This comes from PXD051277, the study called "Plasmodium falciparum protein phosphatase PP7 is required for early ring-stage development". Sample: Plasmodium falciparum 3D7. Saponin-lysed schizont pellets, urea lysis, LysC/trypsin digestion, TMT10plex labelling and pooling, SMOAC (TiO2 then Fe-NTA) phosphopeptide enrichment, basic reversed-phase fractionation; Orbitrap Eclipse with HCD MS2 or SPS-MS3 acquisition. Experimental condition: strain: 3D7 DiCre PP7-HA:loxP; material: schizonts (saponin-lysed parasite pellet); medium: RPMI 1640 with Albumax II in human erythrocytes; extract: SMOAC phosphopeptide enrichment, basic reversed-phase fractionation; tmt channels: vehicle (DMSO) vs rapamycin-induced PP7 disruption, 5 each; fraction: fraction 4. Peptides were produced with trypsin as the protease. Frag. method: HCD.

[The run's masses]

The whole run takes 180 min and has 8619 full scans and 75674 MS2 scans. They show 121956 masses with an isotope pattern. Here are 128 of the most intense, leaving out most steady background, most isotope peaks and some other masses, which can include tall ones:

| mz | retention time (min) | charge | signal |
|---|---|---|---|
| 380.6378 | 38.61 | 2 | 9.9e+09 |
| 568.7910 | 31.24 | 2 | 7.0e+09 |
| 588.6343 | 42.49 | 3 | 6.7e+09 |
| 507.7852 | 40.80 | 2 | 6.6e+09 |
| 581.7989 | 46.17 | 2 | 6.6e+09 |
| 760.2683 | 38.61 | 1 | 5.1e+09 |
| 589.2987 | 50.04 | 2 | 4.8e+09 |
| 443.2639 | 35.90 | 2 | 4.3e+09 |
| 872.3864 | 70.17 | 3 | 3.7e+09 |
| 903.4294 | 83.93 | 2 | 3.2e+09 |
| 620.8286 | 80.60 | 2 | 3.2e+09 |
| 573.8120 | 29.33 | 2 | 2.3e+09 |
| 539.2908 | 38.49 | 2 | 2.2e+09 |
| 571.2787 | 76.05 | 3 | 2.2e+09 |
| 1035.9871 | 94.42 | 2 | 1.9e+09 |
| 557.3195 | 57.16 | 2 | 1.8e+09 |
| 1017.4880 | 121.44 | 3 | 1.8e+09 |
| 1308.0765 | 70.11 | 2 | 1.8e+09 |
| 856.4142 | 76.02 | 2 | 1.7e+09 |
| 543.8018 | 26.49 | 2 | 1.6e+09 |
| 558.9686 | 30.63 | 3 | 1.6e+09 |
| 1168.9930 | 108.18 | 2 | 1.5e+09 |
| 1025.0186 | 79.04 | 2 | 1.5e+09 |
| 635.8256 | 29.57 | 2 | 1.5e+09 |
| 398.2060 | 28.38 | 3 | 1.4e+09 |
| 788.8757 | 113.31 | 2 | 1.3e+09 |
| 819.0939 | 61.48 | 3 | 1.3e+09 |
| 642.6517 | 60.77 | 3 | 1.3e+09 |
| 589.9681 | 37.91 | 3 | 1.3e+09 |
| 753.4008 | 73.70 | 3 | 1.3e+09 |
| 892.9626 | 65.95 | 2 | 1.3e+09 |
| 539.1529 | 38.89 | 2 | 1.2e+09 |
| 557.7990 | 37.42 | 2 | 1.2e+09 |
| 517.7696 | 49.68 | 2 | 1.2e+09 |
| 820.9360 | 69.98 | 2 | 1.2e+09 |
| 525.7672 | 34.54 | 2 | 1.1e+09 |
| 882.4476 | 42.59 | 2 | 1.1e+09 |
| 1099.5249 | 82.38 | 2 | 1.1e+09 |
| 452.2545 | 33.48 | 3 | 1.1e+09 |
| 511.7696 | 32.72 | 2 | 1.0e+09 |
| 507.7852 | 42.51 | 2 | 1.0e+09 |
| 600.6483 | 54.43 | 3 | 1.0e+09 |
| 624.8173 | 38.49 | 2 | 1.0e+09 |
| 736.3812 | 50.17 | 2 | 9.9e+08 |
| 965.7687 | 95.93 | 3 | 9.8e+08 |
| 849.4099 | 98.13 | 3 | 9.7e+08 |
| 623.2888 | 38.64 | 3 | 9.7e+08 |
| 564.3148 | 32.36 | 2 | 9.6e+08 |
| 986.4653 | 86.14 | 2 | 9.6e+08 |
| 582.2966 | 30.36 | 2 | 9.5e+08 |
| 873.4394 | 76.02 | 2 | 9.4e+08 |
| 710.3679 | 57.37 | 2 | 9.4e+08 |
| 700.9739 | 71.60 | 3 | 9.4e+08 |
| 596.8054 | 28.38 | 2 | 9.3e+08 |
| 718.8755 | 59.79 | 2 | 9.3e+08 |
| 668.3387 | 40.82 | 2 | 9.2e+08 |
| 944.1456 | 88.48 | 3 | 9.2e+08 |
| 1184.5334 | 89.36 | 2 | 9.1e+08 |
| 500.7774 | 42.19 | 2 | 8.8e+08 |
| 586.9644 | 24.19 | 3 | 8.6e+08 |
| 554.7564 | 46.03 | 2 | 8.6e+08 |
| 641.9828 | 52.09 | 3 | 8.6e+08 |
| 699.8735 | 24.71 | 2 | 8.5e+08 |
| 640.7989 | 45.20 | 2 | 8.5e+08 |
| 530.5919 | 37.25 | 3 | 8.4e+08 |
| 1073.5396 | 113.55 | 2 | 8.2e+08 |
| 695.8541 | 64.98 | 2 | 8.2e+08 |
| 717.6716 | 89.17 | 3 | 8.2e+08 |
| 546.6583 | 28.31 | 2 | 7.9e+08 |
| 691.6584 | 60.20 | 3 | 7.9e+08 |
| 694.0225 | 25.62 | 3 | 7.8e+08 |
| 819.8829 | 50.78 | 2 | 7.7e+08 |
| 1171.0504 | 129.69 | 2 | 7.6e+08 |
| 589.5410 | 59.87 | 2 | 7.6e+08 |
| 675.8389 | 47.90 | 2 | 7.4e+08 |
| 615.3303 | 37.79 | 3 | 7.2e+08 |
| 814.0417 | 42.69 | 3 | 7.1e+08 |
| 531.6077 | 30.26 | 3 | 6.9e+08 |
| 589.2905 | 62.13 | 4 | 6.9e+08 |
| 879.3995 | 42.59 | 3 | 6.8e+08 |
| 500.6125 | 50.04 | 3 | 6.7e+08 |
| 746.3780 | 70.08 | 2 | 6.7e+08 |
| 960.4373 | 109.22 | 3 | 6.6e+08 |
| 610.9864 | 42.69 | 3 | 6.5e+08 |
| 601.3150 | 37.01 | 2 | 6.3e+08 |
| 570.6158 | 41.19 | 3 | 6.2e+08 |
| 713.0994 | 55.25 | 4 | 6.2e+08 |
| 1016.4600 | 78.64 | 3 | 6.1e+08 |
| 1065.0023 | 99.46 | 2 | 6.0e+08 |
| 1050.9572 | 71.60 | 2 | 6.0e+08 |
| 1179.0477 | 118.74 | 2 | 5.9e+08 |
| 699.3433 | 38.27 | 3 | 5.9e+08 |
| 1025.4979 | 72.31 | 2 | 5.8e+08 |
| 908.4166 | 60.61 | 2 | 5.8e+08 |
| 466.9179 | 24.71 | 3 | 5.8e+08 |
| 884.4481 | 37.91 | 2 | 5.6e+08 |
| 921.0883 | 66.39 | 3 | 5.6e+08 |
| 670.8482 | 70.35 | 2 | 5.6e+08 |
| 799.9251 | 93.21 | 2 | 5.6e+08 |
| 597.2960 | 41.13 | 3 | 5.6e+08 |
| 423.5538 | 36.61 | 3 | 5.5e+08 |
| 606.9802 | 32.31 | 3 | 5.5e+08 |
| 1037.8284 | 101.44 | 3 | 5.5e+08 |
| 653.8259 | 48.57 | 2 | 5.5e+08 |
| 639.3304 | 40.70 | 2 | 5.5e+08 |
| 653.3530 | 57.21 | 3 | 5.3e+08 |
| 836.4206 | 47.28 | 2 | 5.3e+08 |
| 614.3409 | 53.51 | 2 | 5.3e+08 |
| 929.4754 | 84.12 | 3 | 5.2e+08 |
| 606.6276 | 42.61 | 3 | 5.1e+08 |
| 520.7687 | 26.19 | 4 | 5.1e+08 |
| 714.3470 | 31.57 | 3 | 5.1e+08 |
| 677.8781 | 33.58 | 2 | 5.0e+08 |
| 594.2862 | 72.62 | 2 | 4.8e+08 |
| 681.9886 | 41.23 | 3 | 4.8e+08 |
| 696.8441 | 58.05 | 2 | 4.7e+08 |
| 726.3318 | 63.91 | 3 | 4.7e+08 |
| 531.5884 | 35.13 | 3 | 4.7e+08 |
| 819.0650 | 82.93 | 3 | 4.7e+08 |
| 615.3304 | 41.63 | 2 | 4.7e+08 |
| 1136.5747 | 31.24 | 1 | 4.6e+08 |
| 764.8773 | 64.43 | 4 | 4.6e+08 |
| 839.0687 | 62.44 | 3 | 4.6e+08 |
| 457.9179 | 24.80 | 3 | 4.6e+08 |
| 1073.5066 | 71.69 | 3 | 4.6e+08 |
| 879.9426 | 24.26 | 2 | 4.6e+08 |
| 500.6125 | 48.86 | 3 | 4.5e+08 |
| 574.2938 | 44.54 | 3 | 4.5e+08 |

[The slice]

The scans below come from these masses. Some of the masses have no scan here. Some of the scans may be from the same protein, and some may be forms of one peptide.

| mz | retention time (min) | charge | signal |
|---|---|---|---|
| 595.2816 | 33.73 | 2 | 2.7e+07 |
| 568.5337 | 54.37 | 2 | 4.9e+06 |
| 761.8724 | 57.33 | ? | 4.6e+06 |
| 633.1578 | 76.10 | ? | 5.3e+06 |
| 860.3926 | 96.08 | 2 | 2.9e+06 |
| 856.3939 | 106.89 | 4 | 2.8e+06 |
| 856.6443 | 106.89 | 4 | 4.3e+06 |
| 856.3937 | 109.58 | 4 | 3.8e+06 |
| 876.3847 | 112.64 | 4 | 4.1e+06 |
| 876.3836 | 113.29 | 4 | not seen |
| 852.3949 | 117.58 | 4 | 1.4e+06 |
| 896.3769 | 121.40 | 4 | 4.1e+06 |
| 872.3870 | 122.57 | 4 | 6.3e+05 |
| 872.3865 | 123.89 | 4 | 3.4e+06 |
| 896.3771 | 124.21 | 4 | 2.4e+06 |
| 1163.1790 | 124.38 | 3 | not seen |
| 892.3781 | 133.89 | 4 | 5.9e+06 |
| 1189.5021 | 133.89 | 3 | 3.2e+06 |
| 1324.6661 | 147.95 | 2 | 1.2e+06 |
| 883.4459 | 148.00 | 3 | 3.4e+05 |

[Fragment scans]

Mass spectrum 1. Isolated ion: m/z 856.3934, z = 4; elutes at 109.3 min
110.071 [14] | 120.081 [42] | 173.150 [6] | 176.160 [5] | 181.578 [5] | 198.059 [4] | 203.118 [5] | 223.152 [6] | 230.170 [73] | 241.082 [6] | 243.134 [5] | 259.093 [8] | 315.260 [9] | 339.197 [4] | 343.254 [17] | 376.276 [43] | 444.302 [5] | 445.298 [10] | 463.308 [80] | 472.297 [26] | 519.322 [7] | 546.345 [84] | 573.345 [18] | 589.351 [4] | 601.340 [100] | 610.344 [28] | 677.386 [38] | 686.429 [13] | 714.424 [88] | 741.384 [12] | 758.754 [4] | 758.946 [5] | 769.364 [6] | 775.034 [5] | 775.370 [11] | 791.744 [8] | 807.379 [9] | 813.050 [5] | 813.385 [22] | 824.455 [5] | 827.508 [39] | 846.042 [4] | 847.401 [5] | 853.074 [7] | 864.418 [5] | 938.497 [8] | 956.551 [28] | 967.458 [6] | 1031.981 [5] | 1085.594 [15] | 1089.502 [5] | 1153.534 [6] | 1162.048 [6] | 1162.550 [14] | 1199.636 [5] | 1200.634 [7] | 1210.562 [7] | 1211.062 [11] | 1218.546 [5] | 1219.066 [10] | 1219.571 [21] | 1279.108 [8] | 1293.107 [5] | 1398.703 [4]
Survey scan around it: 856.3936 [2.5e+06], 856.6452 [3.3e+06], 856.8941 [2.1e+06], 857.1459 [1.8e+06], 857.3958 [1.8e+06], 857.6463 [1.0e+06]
Sequence: [TMT6plex]-LEEIIEENES[Phospho]HTERTEGDNFMM[Oxidation]SK[TMT6plex]
ID confidence: toss-up, 50%
Could also be: [TMT6plex]-LEEIIEENESHT[Phospho]ERTEGDNFMM[Oxidation]SK[TMT6plex] - long shot, 25%; [TMT6plex]-LEEIIEENESHTERT[Phospho]EGDNFMM[Oxidation]SK[TMT6plex] - long shot, 20%
The site of the modification is ambiguous.
Protein: Uncharacterized protein (PF3D7_1227700, Q8I5E1)
Peaks accounted for under the best match: 601.340 -> b3; 714.424 -> b4; 546.345 -> y3-CH4SO; 463.308 -> y2; 230.170 -> cleaved tag; 376.276 -> y1; 120.081 -> Imm-F; 827.508 -> b5; 677.386 -> y4-CH4SO; 610.344 -> y3; 956.551 -> b6; 472.297 -> b2; 1219.571 -> b19-H3PO4^2+ 13C; 573.345 -> a3; 343.254 -> b1; 1085.594 -> b7; 110.071 -> Imm-H; 1162.550 -> b18-H3PO4^2+ 13C; 686.429 -> a4; 741.384 -> y4; 445.298 -> y2-H2O; 1219.066 -> b19-H3PO4^2+; 315.260 -> a1; 259.093 -> internal EE; 938.497 -> y6-CH4SO; 1200.634 -> b8 13C; 1153.534 -> b17^2+; 1162.048 -> b18-H3PO4^2+; 241.082 -> internal EE-H2O; 223.152 -> y2-H2O^2+; 1199.636 -> b8; 243.134 -> internal EI; 444.302 -> a2; 824.455 -> y5-CH4SO

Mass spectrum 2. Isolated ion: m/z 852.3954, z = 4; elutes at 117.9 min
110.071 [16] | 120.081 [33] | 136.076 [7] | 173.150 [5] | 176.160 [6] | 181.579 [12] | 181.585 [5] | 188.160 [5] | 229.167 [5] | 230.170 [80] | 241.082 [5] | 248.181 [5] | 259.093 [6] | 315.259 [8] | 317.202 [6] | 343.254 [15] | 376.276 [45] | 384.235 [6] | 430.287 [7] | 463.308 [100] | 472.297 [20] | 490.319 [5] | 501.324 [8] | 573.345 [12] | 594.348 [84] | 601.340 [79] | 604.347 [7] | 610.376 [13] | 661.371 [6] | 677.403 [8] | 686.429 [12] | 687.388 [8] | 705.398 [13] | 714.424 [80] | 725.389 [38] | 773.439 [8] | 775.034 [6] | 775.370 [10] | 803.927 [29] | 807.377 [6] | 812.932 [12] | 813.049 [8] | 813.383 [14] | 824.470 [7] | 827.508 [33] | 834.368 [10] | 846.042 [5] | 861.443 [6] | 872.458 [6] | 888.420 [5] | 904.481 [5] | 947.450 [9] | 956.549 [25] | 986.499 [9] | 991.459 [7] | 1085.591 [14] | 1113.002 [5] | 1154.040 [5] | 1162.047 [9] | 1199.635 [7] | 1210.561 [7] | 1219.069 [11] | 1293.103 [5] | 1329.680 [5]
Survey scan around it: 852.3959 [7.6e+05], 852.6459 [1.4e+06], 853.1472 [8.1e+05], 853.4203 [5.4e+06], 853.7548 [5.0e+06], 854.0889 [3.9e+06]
Sequence: [TMT6plex]-LEEIIEENESHT[Phospho]ERTEGDNFMMSK[TMT6plex]
ID confidence: long shot, 35%
Could also be: [TMT6plex]-LEEIIEENES[Phospho]HTERTEGDNFMMSK[TMT6plex] - long shot, 30%; [TMT6plex]-LEEIIEENESHTERT[Phospho]EGDNFMMSK[TMT6plex] - long shot, 30%
The site of the modification is ambiguous.
Protein: Uncharacterized protein (PF3D7_1227700, Q8I5E1)
Peaks accounted for under the best match: 463.308 -> y2; 594.348 -> y3; 714.424 -> b4; 230.170 -> cleaved tag; 601.340 -> b3; 376.276 -> y1; 725.389 -> y4; 120.081 -> Imm-F; 827.508 -> b5; 956.549 -> b6; 472.297 -> b2; 110.071 -> Imm-H; 343.254 -> b1; 1085.591 -> b7; 573.345 -> a3; 686.429 -> a4; 1219.069 -> b19-H3PO4^2+; 1162.047 -> b18-H3PO4^2+; 947.450 -> y14-H3PO4^2+; 986.499 -> y6; 315.259 -> a1; 1199.635 -> b8; 259.093 -> internal EE; 872.458 -> y5; 241.082 -> internal EE-H2O

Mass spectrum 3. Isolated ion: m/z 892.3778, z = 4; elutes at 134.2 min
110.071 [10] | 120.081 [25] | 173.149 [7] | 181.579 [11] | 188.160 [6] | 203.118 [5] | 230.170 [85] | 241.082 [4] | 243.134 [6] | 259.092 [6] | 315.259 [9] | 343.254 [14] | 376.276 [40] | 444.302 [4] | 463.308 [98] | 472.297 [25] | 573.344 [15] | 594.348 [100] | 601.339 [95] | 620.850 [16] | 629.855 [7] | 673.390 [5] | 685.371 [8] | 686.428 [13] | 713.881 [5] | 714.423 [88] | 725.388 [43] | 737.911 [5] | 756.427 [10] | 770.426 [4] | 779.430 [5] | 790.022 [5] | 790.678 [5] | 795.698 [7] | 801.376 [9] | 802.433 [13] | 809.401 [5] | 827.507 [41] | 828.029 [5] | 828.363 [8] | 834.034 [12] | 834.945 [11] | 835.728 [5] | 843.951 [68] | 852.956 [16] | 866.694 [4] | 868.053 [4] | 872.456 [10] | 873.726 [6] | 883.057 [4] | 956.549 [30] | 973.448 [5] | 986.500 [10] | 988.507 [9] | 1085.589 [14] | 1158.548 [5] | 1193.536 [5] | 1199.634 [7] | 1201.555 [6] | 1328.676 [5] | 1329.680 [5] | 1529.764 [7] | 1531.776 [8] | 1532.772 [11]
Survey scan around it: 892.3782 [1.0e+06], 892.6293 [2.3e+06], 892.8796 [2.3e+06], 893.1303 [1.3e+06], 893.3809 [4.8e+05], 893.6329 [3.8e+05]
Sequence: [TMT6plex]-LEEIIEENES[Phospho]HT[Phospho]ERT[Phospho]EGDNFMMSK[TMT6plex]
ID confidence: very likely, 90%
Could also be: n/a
Protein: Uncharacterized protein (PF3D7_1227700, Q8I5E1)
Peaks accounted for: 594.348 -> y3; 463.308 -> y2; 601.339 -> b3; 714.423 -> b4; 230.170 -> cleaved tag; 725.388 -> y4; 827.507 -> b5; 376.276 -> y1; 956.549 -> b6; 120.081 -> Imm-F; 472.297 -> b2; 573.344 -> a3; 1085.589 -> b7; 343.254 -> b1; 686.428 -> a4; 110.071 -> Imm-H; 872.456 -> y5; 986.500 -> y6; 315.259 -> a1; 1199.634 -> b8; 259.092 -> internal EE; 243.134 -> internal EI; 1329.680 -> b9 13C; 1328.676 -> b9; 1158.548 -> y8; 241.082 -> internal EE-H2O; 444.302 -> a2

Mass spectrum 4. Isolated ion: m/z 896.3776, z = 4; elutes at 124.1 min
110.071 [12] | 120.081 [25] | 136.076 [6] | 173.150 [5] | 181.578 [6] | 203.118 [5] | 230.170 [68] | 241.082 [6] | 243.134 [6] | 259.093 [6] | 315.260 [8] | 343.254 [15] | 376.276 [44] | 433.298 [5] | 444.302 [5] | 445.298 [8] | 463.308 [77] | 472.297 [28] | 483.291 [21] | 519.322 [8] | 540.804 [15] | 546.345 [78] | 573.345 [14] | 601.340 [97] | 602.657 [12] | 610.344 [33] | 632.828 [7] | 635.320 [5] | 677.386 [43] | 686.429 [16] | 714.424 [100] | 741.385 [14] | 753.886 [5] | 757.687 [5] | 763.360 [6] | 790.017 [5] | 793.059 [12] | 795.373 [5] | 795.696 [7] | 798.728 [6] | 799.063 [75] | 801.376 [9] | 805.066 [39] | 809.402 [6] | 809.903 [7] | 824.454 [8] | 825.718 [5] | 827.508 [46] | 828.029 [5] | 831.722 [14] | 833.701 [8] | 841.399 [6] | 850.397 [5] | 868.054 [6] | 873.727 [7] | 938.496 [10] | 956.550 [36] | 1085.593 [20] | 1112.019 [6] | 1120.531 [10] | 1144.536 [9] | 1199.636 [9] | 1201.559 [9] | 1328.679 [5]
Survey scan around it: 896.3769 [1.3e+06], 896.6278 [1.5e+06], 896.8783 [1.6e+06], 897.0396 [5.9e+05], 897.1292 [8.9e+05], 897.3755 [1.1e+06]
Against scan 3, this peptide measures about 16.00 Da heavier. The peaks in common include that scan's b4, b5, b6, b7, b8, b9, y1 and y2. Moved by the same mass: that scan's y3 to 610.344, y4 to 741.385.
Sequence: [TMT6plex]-LEEIIEENES[Phospho]HT[Phospho]ERT[Phospho]EGDNFMM[Oxidation]SK[TMT6plex]
ID confidence: likely, 80%
Could also be: something unlisted - long shot, 20%
Protein: Uncharacterized protein (PF3D7_1227700, Q8I5E1), if the peptide is right
Peaks accounted for: 714.424 -> b4; 601.340 -> b3; 546.345 -> y3-CH4SO; 463.308 -> y2; 230.170 -> cleaved tag; 827.508 -> b5; 376.276 -> y1; 677.386 -> y4-CH4SO; 956.550 -> b6; 610.344 -> y3; 472.297 -> b2; 120.081 -> Imm-F; 1085.593 -> b7; 686.429 -> a4; 343.254 -> b1; 573.345 -> a3; 741.385 -> y4; 110.071 -> Imm-H; 938.496 -> y6-CH4SO; 1199.636 -> b8; 315.260 -> a1; 824.454 -> y5-CH4SO; 445.298 -> y2-H2O; 243.134 -> internal EI; 259.093 -> internal EE; 241.082 -> internal EE-H2O; 444.302 -> a2; 1328.679 -> b9

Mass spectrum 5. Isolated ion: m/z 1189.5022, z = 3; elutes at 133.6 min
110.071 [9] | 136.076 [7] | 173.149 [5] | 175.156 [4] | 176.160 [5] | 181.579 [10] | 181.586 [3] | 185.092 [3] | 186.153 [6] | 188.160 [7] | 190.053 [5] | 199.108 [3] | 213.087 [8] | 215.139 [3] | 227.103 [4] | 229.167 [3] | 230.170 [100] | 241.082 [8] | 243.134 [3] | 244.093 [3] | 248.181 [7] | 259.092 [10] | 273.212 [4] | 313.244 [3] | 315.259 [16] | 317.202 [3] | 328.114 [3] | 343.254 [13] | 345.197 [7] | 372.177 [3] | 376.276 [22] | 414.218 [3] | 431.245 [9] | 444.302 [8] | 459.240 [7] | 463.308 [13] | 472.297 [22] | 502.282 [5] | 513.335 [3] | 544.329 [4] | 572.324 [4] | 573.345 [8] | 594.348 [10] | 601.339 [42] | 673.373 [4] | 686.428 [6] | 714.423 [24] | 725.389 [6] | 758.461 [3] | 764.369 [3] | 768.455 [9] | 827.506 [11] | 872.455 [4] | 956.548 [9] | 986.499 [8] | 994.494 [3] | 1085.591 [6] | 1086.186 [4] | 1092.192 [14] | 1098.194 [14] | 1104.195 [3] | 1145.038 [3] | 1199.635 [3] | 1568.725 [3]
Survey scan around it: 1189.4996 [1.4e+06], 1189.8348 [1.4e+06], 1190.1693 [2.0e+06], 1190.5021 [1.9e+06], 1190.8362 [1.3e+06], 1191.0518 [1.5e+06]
Same neutral mass as scan 3, at another charge. Shared peaks include scan 3's b7, b8, y1, y2, y3, y4, y5 and y6.
Sequence: [TMT6plex]-LEEIIEENES[Phospho]HT[Phospho]ERT[Phospho]EGDNFMMSK[TMT6plex]
ID confidence: very likely, 85%
Could also be: something unlisted - long shot, 15%
Protein: Uncharacterized protein (PF3D7_1227700, Q8I5E1)
Peaks accounted for: 230.170 -> cleaved tag; 601.339 -> b3; 714.423 -> b4; 472.297 -> b2; 376.276 -> y1; 315.259 -> a1; 343.254 -> b1; 463.308 -> y2; 827.506 -> b5; 594.348 -> y3; 259.092 -> internal EE; 110.071 -> Imm-H; 956.548 -> b6; 573.345 -> a3; 444.302 -> a2; 241.082 -> internal EE-H2O; 986.499 -> y6; 1085.591 -> b7; 686.428 -> a4; 725.389 -> y4; 872.455 -> y5; 372.177 -> internal EEI; 1199.635 -> b8; 243.134 -> internal EI; 244.093 -> internal EN; 215.139 -> internal EI-CO

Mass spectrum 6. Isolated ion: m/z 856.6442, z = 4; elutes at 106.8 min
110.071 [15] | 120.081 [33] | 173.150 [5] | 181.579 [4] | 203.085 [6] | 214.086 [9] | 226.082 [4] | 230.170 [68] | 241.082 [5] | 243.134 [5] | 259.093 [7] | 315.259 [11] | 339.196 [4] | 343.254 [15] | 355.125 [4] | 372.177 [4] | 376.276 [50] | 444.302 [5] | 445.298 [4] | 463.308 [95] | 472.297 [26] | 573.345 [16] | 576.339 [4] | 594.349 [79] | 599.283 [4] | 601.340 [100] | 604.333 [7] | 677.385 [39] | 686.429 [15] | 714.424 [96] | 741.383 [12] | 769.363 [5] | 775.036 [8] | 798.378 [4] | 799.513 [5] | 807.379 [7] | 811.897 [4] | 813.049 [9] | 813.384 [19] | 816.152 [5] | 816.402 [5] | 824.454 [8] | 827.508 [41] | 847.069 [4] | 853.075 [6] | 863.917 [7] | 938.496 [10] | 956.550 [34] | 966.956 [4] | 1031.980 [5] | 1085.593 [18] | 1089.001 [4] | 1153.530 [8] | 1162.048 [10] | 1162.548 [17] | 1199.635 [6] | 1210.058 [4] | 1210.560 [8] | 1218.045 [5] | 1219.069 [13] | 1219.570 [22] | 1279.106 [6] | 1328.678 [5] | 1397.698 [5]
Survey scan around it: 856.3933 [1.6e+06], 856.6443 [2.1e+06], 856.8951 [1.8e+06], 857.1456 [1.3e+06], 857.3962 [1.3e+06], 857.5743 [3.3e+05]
Sequence: [TMT6plex]-LEEIIEENES[Phospho]HTERTEGDNFM[Oxidation]MSK[TMT6plex] via the M+1 peak
ID confidence: toss-up, 60%
Could also be: [TMT6plex]-LEEIIEENESHT[Phospho]ERTEGDNFM[Oxidation]MSK[TMT6plex] via the M+1 peak - long shot, 20%; [TMT6plex]-LEEIIEENESHTERT[Phospho]EGDNFM[Oxidation]MSK[TMT6plex] via the M+1 peak - long shot, 20%
The site of the modification is ambiguous.
Protein: Uncharacterized protein (PF3D7_1227700, Q8I5E1)
Peaks accounted for under the best match: 601.340 -> b3; 714.424 -> b4; 463.308 -> y2; 594.349 -> y3; 230.170 -> cleaved tag; 376.276 -> y1; 827.508 -> b5; 677.385 -> y4-CH4SO; 956.550 -> b6; 120.081 -> Imm-F; 472.297 -> b2; 1219.570 -> b19-H3PO4^2+ 13C; 1085.593 -> b7; 1162.548 -> b18-H3PO4^2+ 13C; 573.345 -> a3; 343.254 -> b1; 686.429 -> a4; 110.071 -> Imm-H; 1219.069 -> b19-H3PO4^2+; 741.383 -> y4; 315.259 -> a1; 1162.048 -> b18-H3PO4^2+; 938.496 -> y6-CH4SO; 1153.530 -> b17^2+; 824.454 -> y5-CH4SO; 259.093 -> internal EE; 1199.635 -> b8; 444.302 -> a2; 1328.678 -> b9; 243.134 -> internal EI; 241.082 -> internal EE-H2O; 1397.698 -> b10-H3PO4; 799.513 -> a5; 372.177 -> internal EEI; 445.298 -> y2-H2O; 576.339 -> y3-H2O

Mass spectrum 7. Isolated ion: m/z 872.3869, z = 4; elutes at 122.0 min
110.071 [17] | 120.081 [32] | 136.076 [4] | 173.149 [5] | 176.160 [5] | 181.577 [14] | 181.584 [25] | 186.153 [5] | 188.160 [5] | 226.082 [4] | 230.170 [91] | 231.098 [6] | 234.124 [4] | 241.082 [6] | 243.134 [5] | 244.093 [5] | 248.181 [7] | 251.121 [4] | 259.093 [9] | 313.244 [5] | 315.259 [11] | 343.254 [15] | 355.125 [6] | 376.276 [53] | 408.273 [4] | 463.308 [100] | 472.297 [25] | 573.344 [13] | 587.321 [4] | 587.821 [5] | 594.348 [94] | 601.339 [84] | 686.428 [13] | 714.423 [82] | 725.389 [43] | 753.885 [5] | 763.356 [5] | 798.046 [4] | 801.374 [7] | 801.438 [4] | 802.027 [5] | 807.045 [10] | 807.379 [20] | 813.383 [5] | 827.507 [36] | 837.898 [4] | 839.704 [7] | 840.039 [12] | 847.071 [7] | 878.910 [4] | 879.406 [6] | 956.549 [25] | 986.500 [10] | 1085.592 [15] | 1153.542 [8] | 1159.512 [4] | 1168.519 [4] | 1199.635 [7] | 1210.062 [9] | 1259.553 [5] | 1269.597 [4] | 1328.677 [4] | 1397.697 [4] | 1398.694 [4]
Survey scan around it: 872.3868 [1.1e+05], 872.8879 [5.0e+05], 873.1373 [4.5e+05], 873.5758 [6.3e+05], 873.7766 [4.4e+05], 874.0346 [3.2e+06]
Against scan 3, the neutral mass is about 79.96 Da lighter. Recurring here: scan 3's b7, b8, b9, y1, y2, y3, y4 and y6.
Sequence: [TMT6plex]-LEEIIEENES[Phospho]HTERT[Phospho]EGDNFMMSK[TMT6plex]
ID confidence: toss-up, 50%
Could also be: [TMT6plex]-LEEIIEENES[Phospho]HT[Phospho]ERTEGDNFMMSK[TMT6plex] - toss-up, 45%
The site of the modification is ambiguous.
Protein: Uncharacterized protein (PF3D7_1227700, Q8I5E1)
Peaks accounted for under the best match: 463.308 -> y2; 594.348 -> y3; 230.170 -> cleaved tag; 601.339 -> b3; 714.423 -> b4; 376.276 -> y1; 725.389 -> y4; 827.507 -> b5; 120.081 -> Imm-F; 472.297 -> b2; 956.549 -> b6; 110.071 -> Imm-H; 1085.592 -> b7; 343.254 -> b1; 573.344 -> a3; 686.428 -> a4; 315.259 -> a1; 986.500 -> y6; 259.093 -> internal EE; 1199.635 -> b8; 241.082 -> internal EE-H2O; 879.406 -> y13-H3PO4^2+ 13C; 231.098 -> internal TE; 244.093 -> internal EN; 243.134 -> internal EI; 1398.694 -> b10-H3PO4 13C; 226.082 -> internal EN-H2O; 1397.697 -> b10-H3PO4; 878.910 -> y13-H3PO4^2+; 1328.677 -> b9

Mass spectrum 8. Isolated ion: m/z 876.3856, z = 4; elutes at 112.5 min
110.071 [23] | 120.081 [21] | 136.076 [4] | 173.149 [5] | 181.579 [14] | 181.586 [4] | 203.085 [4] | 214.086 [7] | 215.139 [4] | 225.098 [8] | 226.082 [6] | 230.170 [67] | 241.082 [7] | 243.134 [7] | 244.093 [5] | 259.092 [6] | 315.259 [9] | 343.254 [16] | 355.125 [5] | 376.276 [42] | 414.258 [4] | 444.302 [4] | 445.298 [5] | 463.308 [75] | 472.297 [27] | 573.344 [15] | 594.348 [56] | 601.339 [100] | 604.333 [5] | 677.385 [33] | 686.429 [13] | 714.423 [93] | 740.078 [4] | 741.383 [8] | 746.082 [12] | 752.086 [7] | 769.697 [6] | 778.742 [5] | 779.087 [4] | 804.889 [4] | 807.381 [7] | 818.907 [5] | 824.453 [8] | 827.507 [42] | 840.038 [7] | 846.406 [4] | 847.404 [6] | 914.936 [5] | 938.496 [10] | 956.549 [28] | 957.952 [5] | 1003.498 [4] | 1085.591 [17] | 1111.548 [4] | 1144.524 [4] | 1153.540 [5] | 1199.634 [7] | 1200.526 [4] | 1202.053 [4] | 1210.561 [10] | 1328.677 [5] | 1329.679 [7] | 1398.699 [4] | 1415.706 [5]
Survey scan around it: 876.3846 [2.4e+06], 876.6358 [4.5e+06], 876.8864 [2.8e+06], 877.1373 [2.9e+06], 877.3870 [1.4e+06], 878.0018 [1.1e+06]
Compared with scan 3, this peptide measures about 63.97 Da lighter. Shared peaks include scan 3's b5, b6, b7, b8, b9, y1, y2 and y3.
Sequence: [TMT6plex]-LEEIIEENESHT[Phospho]ERT[Phospho]EGDNFM[Oxidation]MSK[TMT6plex]
ID confidence: likely, 70%
Could also be: [TMT6plex]-LEEIIEENES[Phospho]HTERT[Phospho]EGDNFM[Oxidation]MSK[TMT6plex] - long shot, 15%; [TMT6plex]-LEEIIEENES[Phospho]HT[Phospho]ERTEGDNFM[Oxidation]MSK[TMT6plex] - long shot, 15%
The site of the modification is ambiguous.
Protein: Uncharacterized protein (PF3D7_1227700, Q8I5E1)
Peaks accounted for under the best match: 601.339 -> b3; 714.423 -> b4; 463.308 -> y2; 230.170 -> cleaved tag; 594.348 -> y3; 376.276 -> y1; 827.507 -> b5; 677.385 -> y4-CH4SO; 956.549 -> b6; 472.297 -> b2; 110.071 -> Imm-H; 120.081 -> Imm-F; 1085.591 -> b7; 343.254 -> b1; 573.344 -> a3; 686.429 -> a4; 938.496 -> y6-CH4SO; 315.259 -> a1; 741.383 -> y4; 225.098 -> internal SH; 824.453 -> y5-CH4SO; 241.082 -> internal EE-H2O; 1199.634 -> b8; 243.134 -> internal EI; 1329.679 -> b9 13C; 259.092 -> internal EE; 226.082 -> internal EN-H2O; 1328.677 -> b9; 244.093 -> internal EN; 445.298 -> y2-H2O; 1415.706 -> b10; 444.302 -> a2; 1144.524 -> b17-H3PO4^2+; 215.139 -> internal EI-CO

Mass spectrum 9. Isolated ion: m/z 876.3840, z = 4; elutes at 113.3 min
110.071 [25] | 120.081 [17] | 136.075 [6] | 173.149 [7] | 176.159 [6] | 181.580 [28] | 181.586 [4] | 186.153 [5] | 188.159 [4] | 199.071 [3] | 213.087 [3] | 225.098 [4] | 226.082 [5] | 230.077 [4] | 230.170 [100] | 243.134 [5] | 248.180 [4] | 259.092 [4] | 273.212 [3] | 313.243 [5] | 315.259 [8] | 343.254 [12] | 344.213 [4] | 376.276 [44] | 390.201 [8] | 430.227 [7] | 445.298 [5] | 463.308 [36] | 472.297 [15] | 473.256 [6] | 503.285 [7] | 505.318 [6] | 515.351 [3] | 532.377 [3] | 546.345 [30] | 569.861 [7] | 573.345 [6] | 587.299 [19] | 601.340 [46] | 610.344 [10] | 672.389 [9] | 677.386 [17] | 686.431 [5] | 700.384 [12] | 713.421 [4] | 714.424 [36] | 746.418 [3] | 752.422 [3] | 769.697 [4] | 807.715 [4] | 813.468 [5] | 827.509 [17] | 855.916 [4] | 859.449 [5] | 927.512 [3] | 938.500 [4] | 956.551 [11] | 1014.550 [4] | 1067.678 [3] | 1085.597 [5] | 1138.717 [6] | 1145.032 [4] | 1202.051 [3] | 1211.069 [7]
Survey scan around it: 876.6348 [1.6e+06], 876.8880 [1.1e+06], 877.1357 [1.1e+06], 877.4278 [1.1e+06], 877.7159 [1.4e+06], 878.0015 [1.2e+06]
Sequence: [TMT6plex]-LEEIIEENES[Phospho]HTERT[Phospho]EGDNFMM[Oxidation]SK[TMT6plex]
ID confidence: long shot, 35%
Could also be: [TMT6plex]-LEEIIEENES[Phospho]HT[Phospho]ERTEGDNFMM[Oxidation]SK[TMT6plex] - long shot, 30%; [TMT6plex]-LEEIIEENESHT[Phospho]ERT[Phospho]EGDNFMM[Oxidation]SK[TMT6plex] - long shot, 20%; something unlisted - long shot, 15%
The site of the modification is ambiguous.
Protein: Uncharacterized protein (PF3D7_1227700, Q8I5E1)
Peaks accounted for under the best match: 230.170 -> cleaved tag; 601.340 -> b3; 376.276 -> y1; 714.424 -> b4; 463.308 -> y2; 546.345 -> y3-CH4SO; 110.071 -> Imm-H; 120.081 -> Imm-F; 677.386 -> y4-CH4SO; 827.509 -> b5; 472.297 -> b2; 343.254 -> b1; 956.551 -> b6; 610.344 -> y3; 315.259 -> a1; 573.345 -> a3; 1085.597 -> b7; 445.298 -> y2-H2O; 243.134 -> internal EI; 686.431 -> a4; 938.500 -> y6-CH4SO; 259.092 -> internal EE; 230.077 -> internal DN

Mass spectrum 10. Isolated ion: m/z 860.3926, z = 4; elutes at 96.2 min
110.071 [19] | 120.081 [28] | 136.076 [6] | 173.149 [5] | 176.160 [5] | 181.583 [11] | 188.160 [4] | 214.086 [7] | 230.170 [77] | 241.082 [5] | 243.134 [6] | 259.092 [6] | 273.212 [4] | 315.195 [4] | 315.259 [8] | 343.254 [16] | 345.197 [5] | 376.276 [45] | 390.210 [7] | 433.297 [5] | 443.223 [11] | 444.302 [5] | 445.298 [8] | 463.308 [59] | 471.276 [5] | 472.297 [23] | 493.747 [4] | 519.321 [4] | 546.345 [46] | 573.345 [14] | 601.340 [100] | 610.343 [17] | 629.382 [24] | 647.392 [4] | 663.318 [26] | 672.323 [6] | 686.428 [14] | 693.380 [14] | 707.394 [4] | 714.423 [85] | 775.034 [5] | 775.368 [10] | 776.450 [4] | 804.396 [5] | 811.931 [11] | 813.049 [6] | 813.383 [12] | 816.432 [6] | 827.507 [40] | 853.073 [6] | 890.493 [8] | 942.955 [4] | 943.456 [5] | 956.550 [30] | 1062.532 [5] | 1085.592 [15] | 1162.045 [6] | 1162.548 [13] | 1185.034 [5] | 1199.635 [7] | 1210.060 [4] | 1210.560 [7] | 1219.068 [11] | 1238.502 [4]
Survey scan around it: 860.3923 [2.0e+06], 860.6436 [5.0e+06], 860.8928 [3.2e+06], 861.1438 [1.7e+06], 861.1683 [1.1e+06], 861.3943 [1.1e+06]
Relative to scan 3, this peptide measures about 127.94 Da lighter. Shared peaks include that scan's b3, b4, b5, b6, b7, b8, y1 and y2.
Sequence: [TMT6plex]-LEEIIEENES[Phospho]HTERTEGDNFM[Oxidation]M[Oxidation]SK[TMT6plex]
ID confidence: toss-up, 50%
Could also be: [TMT6plex]-LEEIIEENESHT[Phospho]ERTEGDNFM[Oxidation]M[Oxidation]SK[TMT6plex] - long shot, 25%; [TMT6plex]-LEEIIEENESHTERT[Phospho]EGDNFM[Oxidation]M[Oxidation]SK[TMT6plex] - long shot, 25%
The site of the modification is ambiguous.
Protein: Uncharacterized protein (PF3D7_1227700, Q8I5E1)
Peaks accounted for under the best match: 601.340 -> b3; 714.423 -> b4; 230.170 -> cleaved tag; 463.308 -> y2; 546.345 -> y3-CH4SO; 376.276 -> y1; 827.507 -> b5; 956.550 -> b6; 120.081 -> Imm-F; 472.297 -> b2; 110.071 -> Imm-H; 610.343 -> y3; 343.254 -> b1; 1085.592 -> b7; 686.428 -> a4; 693.380 -> y4-CH4SO; 573.345 -> a3; 1162.548 -> b18-H3PO4^2+ 13C; 1219.068 -> b19-H3PO4^2+; 315.259 -> a1; 445.298 -> y2-H2O; 1199.635 -> b8; 259.092 -> internal EE; 1162.045 -> b18-H3PO4^2+; 243.134 -> internal EI; 444.302 -> a2; 241.082 -> internal EE-H2O

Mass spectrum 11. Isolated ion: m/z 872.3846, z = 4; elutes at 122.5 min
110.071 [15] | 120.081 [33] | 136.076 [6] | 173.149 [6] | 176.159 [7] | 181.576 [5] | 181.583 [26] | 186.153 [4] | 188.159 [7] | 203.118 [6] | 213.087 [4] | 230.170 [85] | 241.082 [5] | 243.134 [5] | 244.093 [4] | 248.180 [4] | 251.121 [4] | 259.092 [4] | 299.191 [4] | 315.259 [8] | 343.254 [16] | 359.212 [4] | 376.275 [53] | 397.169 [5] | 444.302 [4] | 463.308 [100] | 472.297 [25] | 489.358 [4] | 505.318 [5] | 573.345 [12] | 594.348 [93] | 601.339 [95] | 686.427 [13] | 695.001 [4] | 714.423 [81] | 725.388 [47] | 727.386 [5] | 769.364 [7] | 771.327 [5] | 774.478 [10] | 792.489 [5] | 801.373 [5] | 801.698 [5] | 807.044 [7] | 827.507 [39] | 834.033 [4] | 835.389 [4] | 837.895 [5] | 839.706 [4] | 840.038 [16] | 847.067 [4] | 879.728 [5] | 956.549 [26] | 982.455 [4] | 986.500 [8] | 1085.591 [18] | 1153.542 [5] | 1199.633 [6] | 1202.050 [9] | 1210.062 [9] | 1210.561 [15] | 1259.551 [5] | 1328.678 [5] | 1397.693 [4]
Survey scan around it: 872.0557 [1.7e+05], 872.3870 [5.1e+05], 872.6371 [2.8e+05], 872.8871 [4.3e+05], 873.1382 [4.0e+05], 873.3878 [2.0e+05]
Sequence: [TMT6plex]-LEEIIEENES[Phospho]HTERT[Phospho]EGDNFMMSK[TMT6plex]
ID confidence: toss-up, 40%
Could also be: [TMT6plex]-LEEIIEENES[Phospho]HT[Phospho]ERTEGDNFMMSK[TMT6plex] - toss-up, 40%; [TMT6plex]-LEEIIEENESHT[Phospho]ERT[Phospho]EGDNFMMSK[TMT6plex] - long shot, 15%
The site of the modification is ambiguous.
Protein: Uncharacterized protein (PF3D7_1227700, Q8I5E1)
Peaks accounted for under the best match: 463.308 -> y2; 601.339 -> b3; 594.348 -> y3; 230.170 -> cleaved tag; 714.423 -> b4; 376.275 -> y1; 725.388 -> y4; 827.507 -> b5; 120.081 -> Imm-F; 956.549 -> b6; 472.297 -> b2; 1085.591 -> b7; 343.254 -> b1; 110.071 -> Imm-H; 686.427 -> a4; 573.345 -> a3; 986.500 -> y6; 315.259 -> a1; 1199.633 -> b8; 241.082 -> internal EE-H2O; 1328.678 -> b9; 243.134 -> internal EI; 444.302 -> a2; 1397.693 -> b10-H3PO4; 259.092 -> internal EE; 244.093 -> internal EN

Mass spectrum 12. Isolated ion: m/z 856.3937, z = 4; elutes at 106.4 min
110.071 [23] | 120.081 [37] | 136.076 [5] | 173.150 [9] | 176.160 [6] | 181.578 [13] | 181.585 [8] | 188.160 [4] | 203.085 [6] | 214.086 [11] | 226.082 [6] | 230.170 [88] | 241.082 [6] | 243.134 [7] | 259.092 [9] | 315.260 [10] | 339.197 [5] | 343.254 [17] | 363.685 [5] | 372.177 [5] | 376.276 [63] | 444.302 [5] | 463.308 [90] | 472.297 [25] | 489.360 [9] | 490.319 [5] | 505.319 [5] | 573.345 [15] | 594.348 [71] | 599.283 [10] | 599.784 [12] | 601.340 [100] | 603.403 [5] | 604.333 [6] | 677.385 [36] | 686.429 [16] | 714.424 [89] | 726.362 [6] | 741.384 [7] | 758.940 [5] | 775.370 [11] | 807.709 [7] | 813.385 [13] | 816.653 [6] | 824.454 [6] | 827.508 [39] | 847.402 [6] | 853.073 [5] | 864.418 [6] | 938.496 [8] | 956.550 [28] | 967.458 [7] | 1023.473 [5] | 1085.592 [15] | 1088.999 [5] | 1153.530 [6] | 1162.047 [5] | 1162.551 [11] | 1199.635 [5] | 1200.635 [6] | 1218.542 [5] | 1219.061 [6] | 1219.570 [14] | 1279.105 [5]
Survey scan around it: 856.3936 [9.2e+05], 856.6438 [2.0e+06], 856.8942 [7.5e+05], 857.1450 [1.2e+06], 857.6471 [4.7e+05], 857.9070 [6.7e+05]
Against scan 3, this peptide measures about 143.94 Da lighter. Shared peaks include that scan's b4, b5, b6, b7, b8, y1, y2 and y3.
Sequence: [TMT6plex]-LEEIIEENES[Phospho]HTERTEGDNFM[Oxidation]MSK[TMT6plex]
ID confidence: toss-up, 55%
Could also be: [TMT6plex]-LEEIIEENESHT[Phospho]ERTEGDNFM[Oxidation]MSK[TMT6plex] - long shot, 20%; [TMT6plex]-LEEIIEENESHTERT[Phospho]EGDNFM[Oxidation]MSK[TMT6plex] - long shot, 20%
The site of the modification is ambiguous.
Protein: Uncharacterized protein (PF3D7_1227700, Q8I5E1)
Peaks accounted for under the best match: 601.340 -> b3; 463.308 -> y2; 714.424 -> b4; 230.170 -> cleaved tag; 594.348 -> y3; 376.276 -> y1; 827.508 -> b5; 120.081 -> Imm-F; 677.385 -> y4-CH4SO; 956.550 -> b6; 472.297 -> b2; 110.071 -> Imm-H; 343.254 -> b1; 686.429 -> a4; 1085.592 -> b7; 573.345 -> a3; 1219.570 -> b19-H3PO4^2+ 13C; 1162.551 -> b18-H3PO4^2+ 13C; 315.260 -> a1; 259.092 -> internal EE; 938.496 -> y6-CH4SO; 243.134 -> internal EI; 741.384 -> y4; 241.082 -> internal EE-H2O; 1219.061 -> b19-H3PO4^2+; 1153.530 -> b17^2+; 824.454 -> y5-CH4SO; 1200.635 -> b8 13C; 444.302 -> a2; 1162.047 -> b18-H3PO4^2+; 1199.635 -> b8; 372.177 -> internal EEI

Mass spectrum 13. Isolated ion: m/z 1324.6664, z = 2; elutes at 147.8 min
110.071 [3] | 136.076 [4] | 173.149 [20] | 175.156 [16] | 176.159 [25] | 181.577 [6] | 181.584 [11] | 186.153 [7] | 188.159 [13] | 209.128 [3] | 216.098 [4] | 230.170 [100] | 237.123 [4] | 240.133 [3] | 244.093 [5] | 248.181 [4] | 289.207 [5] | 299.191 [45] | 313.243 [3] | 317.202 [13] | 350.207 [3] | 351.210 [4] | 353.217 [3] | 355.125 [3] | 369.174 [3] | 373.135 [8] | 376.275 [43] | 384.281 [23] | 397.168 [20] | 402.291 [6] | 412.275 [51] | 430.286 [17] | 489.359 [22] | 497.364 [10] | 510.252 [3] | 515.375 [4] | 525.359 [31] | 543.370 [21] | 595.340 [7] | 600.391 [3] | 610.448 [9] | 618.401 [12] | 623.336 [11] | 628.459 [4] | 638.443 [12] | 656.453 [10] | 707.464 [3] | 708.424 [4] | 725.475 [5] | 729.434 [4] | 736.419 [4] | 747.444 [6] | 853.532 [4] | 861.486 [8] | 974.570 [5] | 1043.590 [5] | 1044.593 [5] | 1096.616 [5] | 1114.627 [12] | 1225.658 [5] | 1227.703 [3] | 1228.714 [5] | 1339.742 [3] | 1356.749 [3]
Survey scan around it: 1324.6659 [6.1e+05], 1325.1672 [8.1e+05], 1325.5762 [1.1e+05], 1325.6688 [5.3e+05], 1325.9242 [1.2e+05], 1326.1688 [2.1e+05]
Sequence: [TMT6plex]-S[Phospho]ILISQNEEIAS[Phospho]LNEELK[TMT6plex]
ID confidence: near certain, 99%
Could also be: n/a
Protein: Uncharacterized protein (PF3D7_1227700, Q8I5E1)
Peaks accounted for: 230.170 -> cleaved tag; 412.275 -> b2-H3PO4; 376.275 -> y1; 525.359 -> b3-H3PO4; 489.359 -> y2; 397.168 -> b1; 1114.627 -> y8-H3PO4; 638.443 -> b4-H3PO4; 618.401 -> y3; 623.336 -> b3; 373.135 -> internal NEE; 861.486 -> y5; 595.340 -> a3; 747.444 -> y4; 725.475 -> b5-H3PO4; 1044.593 -> y7-H3PO4 13C; 974.570 -> y6; 1043.590 -> y7-H3PO4; 1225.658 -> b9-H3PO4; 1096.616 -> b8-H3PO4; 1228.714 -> y9-H3PO4 13C; 729.434 -> y4-H2O; 853.532 -> b6-H3PO4; 736.419 -> b4; 708.424 -> a4; 1227.703 -> y9-H3PO4; 510.252 -> b2; 600.391 -> y3-H2O; 355.125 -> internal NEE-H2O; 369.174 -> a1; 1356.749 -> y10-H3PO4

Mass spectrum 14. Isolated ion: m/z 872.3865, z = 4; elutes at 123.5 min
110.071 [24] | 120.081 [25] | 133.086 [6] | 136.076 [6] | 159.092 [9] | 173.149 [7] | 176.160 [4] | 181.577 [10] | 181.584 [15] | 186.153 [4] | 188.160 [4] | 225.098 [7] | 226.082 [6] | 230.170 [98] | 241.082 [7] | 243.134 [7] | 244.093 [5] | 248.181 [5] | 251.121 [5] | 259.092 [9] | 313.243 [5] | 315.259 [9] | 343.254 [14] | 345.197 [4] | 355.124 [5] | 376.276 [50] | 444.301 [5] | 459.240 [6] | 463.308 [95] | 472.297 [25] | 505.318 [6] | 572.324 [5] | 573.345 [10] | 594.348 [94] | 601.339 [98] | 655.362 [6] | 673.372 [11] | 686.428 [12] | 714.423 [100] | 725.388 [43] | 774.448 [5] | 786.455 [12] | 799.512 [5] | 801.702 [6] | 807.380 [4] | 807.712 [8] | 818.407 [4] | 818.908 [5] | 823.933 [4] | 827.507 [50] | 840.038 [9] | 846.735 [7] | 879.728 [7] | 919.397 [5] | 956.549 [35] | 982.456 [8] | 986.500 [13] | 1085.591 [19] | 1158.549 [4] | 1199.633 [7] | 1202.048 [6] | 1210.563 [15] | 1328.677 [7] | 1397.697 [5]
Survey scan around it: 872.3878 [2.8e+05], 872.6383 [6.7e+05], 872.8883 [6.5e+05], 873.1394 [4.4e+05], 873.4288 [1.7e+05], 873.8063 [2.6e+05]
Sequence: [TMT6plex]-LEEIIEENES[Phospho]HTERT[Phospho]EGDNFMMSK[TMT6plex]
ID confidence: toss-up, 50%
Could also be: [TMT6plex]-LEEIIEENESHT[Phospho]ERT[Phospho]EGDNFMMSK[TMT6plex] - long shot, 30%; [TMT6plex]-LEEIIEENES[Phospho]HT[Phospho]ERTEGDNFMMSK[TMT6plex] - long shot, 15%
The site of the modification is ambiguous.
Protein: Uncharacterized protein (PF3D7_1227700, Q8I5E1)
Peaks accounted for under the best match: 714.423 -> b4; 601.339 -> b3; 230.170 -> cleaved tag; 463.308 -> y2; 594.348 -> y3; 376.276 -> y1; 827.507 -> b5; 725.388 -> y4; 956.549 -> b6; 472.297 -> b2; 120.081 -> Imm-F; 110.071 -> Imm-H; 1085.591 -> b7; 343.254 -> b1; 986.500 -> y6; 686.428 -> a4; 573.345 -> a3; 259.092 -> internal EE; 315.259 -> a1; 1199.633 -> b8; 243.134 -> internal EI; 1328.677 -> b9; 241.082 -> internal EE-H2O; 226.082 -> internal EN-H2O; 244.093 -> internal EN; 799.512 -> a5; 818.908 -> b12-H3PO4^2+ 13C; 444.301 -> a2; 1397.697 -> b10-H3PO4; 818.407 -> b12-H3PO4^2+; 1158.549 -> y8

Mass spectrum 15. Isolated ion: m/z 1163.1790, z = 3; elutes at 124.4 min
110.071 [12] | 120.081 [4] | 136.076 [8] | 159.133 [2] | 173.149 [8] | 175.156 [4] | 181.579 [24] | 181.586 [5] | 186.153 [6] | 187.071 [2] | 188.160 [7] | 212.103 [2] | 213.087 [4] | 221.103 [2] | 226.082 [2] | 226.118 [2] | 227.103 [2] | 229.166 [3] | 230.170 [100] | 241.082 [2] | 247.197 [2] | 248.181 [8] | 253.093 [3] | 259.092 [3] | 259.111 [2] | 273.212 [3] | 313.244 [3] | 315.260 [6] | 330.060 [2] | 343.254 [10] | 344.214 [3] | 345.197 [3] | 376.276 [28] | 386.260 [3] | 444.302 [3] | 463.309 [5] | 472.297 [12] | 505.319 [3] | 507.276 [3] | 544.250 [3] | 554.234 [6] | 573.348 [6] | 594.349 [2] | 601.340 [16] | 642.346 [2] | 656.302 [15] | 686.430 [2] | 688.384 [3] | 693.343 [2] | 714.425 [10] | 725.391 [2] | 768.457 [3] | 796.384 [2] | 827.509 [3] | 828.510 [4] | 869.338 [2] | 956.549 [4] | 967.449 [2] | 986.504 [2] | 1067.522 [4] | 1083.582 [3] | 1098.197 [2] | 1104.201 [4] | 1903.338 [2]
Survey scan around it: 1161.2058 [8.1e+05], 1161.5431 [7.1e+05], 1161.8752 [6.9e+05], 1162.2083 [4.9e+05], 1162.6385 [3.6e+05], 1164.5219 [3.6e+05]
Sequence: [TMT6plex]-LEEIIEENES[Phospho]HTERT[Phospho]EGDNFMMSK[TMT6plex] via the M+1 peak
ID confidence: long shot, 35%
Could also be: [TMT6plex]-LEEIIEENES[Phospho]HT[Phospho]ERTEGDNFMMSK[TMT6plex] via the M+1 peak - long shot, 25%; [TMT6plex]-LEEIIEENESHT[Phospho]ERT[Phospho]EGDNFMMSK[TMT6plex] via the M+1 peak - long shot, 25%
The site of the modification is ambiguous.
Protein: Uncharacterized protein (PF3D7_1227700, Q8I5E1)
Peaks accounted for under the best match: 230.170 -> cleaved tag; 376.276 -> y1; 601.340 -> b3; 472.297 -> b2; 110.071 -> Imm-H; 343.254 -> b1; 714.425 -> b4; 315.260 -> a1; 573.348 -> a3; 463.309 -> y2; 956.549 -> b6; 828.510 -> b5 13C; 120.081 -> Imm-F; 827.509 -> b5; 444.302 -> a2; 594.349 -> y3; 725.391 -> y4; 986.504 -> y6; 686.430 -> a4

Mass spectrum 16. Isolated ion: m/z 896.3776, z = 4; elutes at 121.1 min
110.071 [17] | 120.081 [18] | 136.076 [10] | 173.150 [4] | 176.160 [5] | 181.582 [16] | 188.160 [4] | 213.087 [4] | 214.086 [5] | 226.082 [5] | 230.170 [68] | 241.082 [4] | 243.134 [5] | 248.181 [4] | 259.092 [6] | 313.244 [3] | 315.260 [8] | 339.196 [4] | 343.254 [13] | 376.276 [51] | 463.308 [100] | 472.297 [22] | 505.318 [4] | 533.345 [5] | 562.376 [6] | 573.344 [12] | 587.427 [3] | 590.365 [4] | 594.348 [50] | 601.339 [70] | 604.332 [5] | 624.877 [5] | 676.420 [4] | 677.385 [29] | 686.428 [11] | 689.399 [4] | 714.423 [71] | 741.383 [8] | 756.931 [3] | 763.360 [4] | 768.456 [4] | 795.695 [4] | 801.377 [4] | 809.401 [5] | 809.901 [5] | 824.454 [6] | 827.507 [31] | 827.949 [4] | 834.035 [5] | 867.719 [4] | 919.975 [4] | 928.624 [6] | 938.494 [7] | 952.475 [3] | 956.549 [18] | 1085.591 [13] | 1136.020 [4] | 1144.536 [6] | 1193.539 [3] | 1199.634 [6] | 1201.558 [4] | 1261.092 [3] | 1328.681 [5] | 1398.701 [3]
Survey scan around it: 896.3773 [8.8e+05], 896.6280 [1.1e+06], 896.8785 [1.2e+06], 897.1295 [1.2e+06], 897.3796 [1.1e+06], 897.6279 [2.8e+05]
Compared with scan 5, this peptide measures about 16.00 Da heavier. The peaks in common include that scan's b4, b5, b6, b7, b8, y1, y2 and y3. Shifted by that mass: that scan's y4 to 741.383.
Sequence: [TMT6plex]-LEEIIEENES[Phospho]HT[Phospho]ERT[Phospho]EGDNFM[Oxidation]MSK[TMT6plex]
ID confidence: likely, 75%
Could also be: something unlisted - long shot, 25%
Protein: Uncharacterized protein (PF3D7_1227700, Q8I5E1), if the peptide is right
Peaks accounted for: 463.308 -> y2; 714.423 -> b4; 601.339 -> b3; 230.170 -> cleaved tag; 376.276 -> y1; 594.348 -> y3; 827.507 -> b5; 677.385 -> y4-CH4SO; 472.297 -> b2; 956.549 -> b6; 120.081 -> Imm-F; 110.071 -> Imm-H; 1085.591 -> b7; 343.254 -> b1; 573.344 -> a3; 686.428 -> a4; 315.260 -> a1; 741.383 -> y4; 938.494 -> y6-CH4SO; 824.454 -> y5-CH4SO; 1199.634 -> b8; 259.092 -> internal EE; 243.134 -> internal EI; 1328.681 -> b9; 241.082 -> internal EE-H2O

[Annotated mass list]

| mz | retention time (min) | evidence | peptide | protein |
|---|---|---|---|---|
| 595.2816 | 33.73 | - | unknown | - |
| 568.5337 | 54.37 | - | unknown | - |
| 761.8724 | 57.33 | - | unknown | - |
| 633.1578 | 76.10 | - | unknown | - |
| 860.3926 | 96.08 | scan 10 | [TMT6plex]-LEEIIEENES[Phospho]HTERTEGDNFM[Oxidation]M[Oxidation]SK[TMT6plex] (site uncertain) | Uncharacterized protein (Q8I5E1) |
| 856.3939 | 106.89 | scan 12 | [TMT6plex]-LEEIIEENES[Phospho]HTERTEGDNFM[Oxidation]MSK[TMT6plex] (site uncertain) | Uncharacterized protein (Q8I5E1) |
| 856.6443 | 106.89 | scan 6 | [TMT6plex]-LEEIIEENES[Phospho]HTERTEGDNFM[Oxidation]MSK[TMT6plex] via the M+1 peak (site uncertain) | Uncharacterized protein (Q8I5E1) |
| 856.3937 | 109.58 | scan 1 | [TMT6plex]-LEEIIEENES[Phospho]HTERTEGDNFMM[Oxidation]SK[TMT6plex] (site uncertain) | Uncharacterized protein (Q8I5E1) |
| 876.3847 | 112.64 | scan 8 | [TMT6plex]-LEEIIEENESHT[Phospho]ERT[Phospho]EGDNFM[Oxidation]MSK[TMT6plex] (site uncertain) | Uncharacterized protein (Q8I5E1) |
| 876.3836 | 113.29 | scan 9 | [TMT6plex]-LEEIIEENES[Phospho]HTERT[Phospho]EGDNFMM[Oxidation]SK[TMT6plex] (site uncertain) | Uncharacterized protein (Q8I5E1) |
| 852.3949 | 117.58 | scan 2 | [TMT6plex]-LEEIIEENESHT[Phospho]ERTEGDNFMMSK[TMT6plex] (site uncertain) | Uncharacterized protein (Q8I5E1) |
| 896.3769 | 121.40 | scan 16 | [TMT6plex]-LEEIIEENES[Phospho]HT[Phospho]ERT[Phospho]EGDNFM[Oxidation]MSK[TMT6plex] (uncertain) | Uncharacterized protein (Q8I5E1), if the peptide is right |
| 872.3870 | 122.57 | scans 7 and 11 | [TMT6plex]-LEEIIEENES[Phospho]HTERT[Phospho]EGDNFMMSK[TMT6plex] (site uncertain) | Uncharacterized protein (Q8I5E1) |
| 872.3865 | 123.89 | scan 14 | [TMT6plex]-LEEIIEENES[Phospho]HTERT[Phospho]EGDNFMMSK[TMT6plex] (site uncertain) | Uncharacterized protein (Q8I5E1) |
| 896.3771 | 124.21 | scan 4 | [TMT6plex]-LEEIIEENES[Phospho]HT[Phospho]ERT[Phospho]EGDNFMM[Oxidation]SK[TMT6plex] (uncertain) | Uncharacterized protein (Q8I5E1), if the peptide is right |
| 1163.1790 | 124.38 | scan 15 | [TMT6plex]-LEEIIEENES[Phospho]HTERT[Phospho]EGDNFMMSK[TMT6plex] via the M+1 peak (site uncertain) | Uncharacterized protein (Q8I5E1) |
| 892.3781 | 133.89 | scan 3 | [TMT6plex]-LEEIIEENES[Phospho]HT[Phospho]ERT[Phospho]EGDNFMMSK[TMT6plex] | Uncharacterized protein (Q8I5E1) |
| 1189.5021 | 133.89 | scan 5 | [TMT6plex]-LEEIIEENES[Phospho]HT[Phospho]ERT[Phospho]EGDNFMMSK[TMT6plex] | Uncharacterized protein (Q8I5E1) |
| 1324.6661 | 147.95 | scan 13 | [TMT6plex]-S[Phospho]ILISQNEEIAS[Phospho]LNEELK[TMT6plex] | Uncharacterized protein (Q8I5E1) |
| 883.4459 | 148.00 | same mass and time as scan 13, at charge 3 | [TMT6plex]-S[Phospho]ILISQNEEIAS[Phospho]LNEELK[TMT6plex] | Uncharacterized protein (Q8I5E1) |

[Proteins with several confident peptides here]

- Scans 1, 2, 3, 5, 6, 7, 8, 9, 10, 11, 12, 13, 14 and 15: 2 peptides of Uncharacterized protein (PF3D7_1227700, Q8I5E1). These scans cover residues 201-224 and 227-244 of its 771 residues. Scans 4 and 16 may belong here too.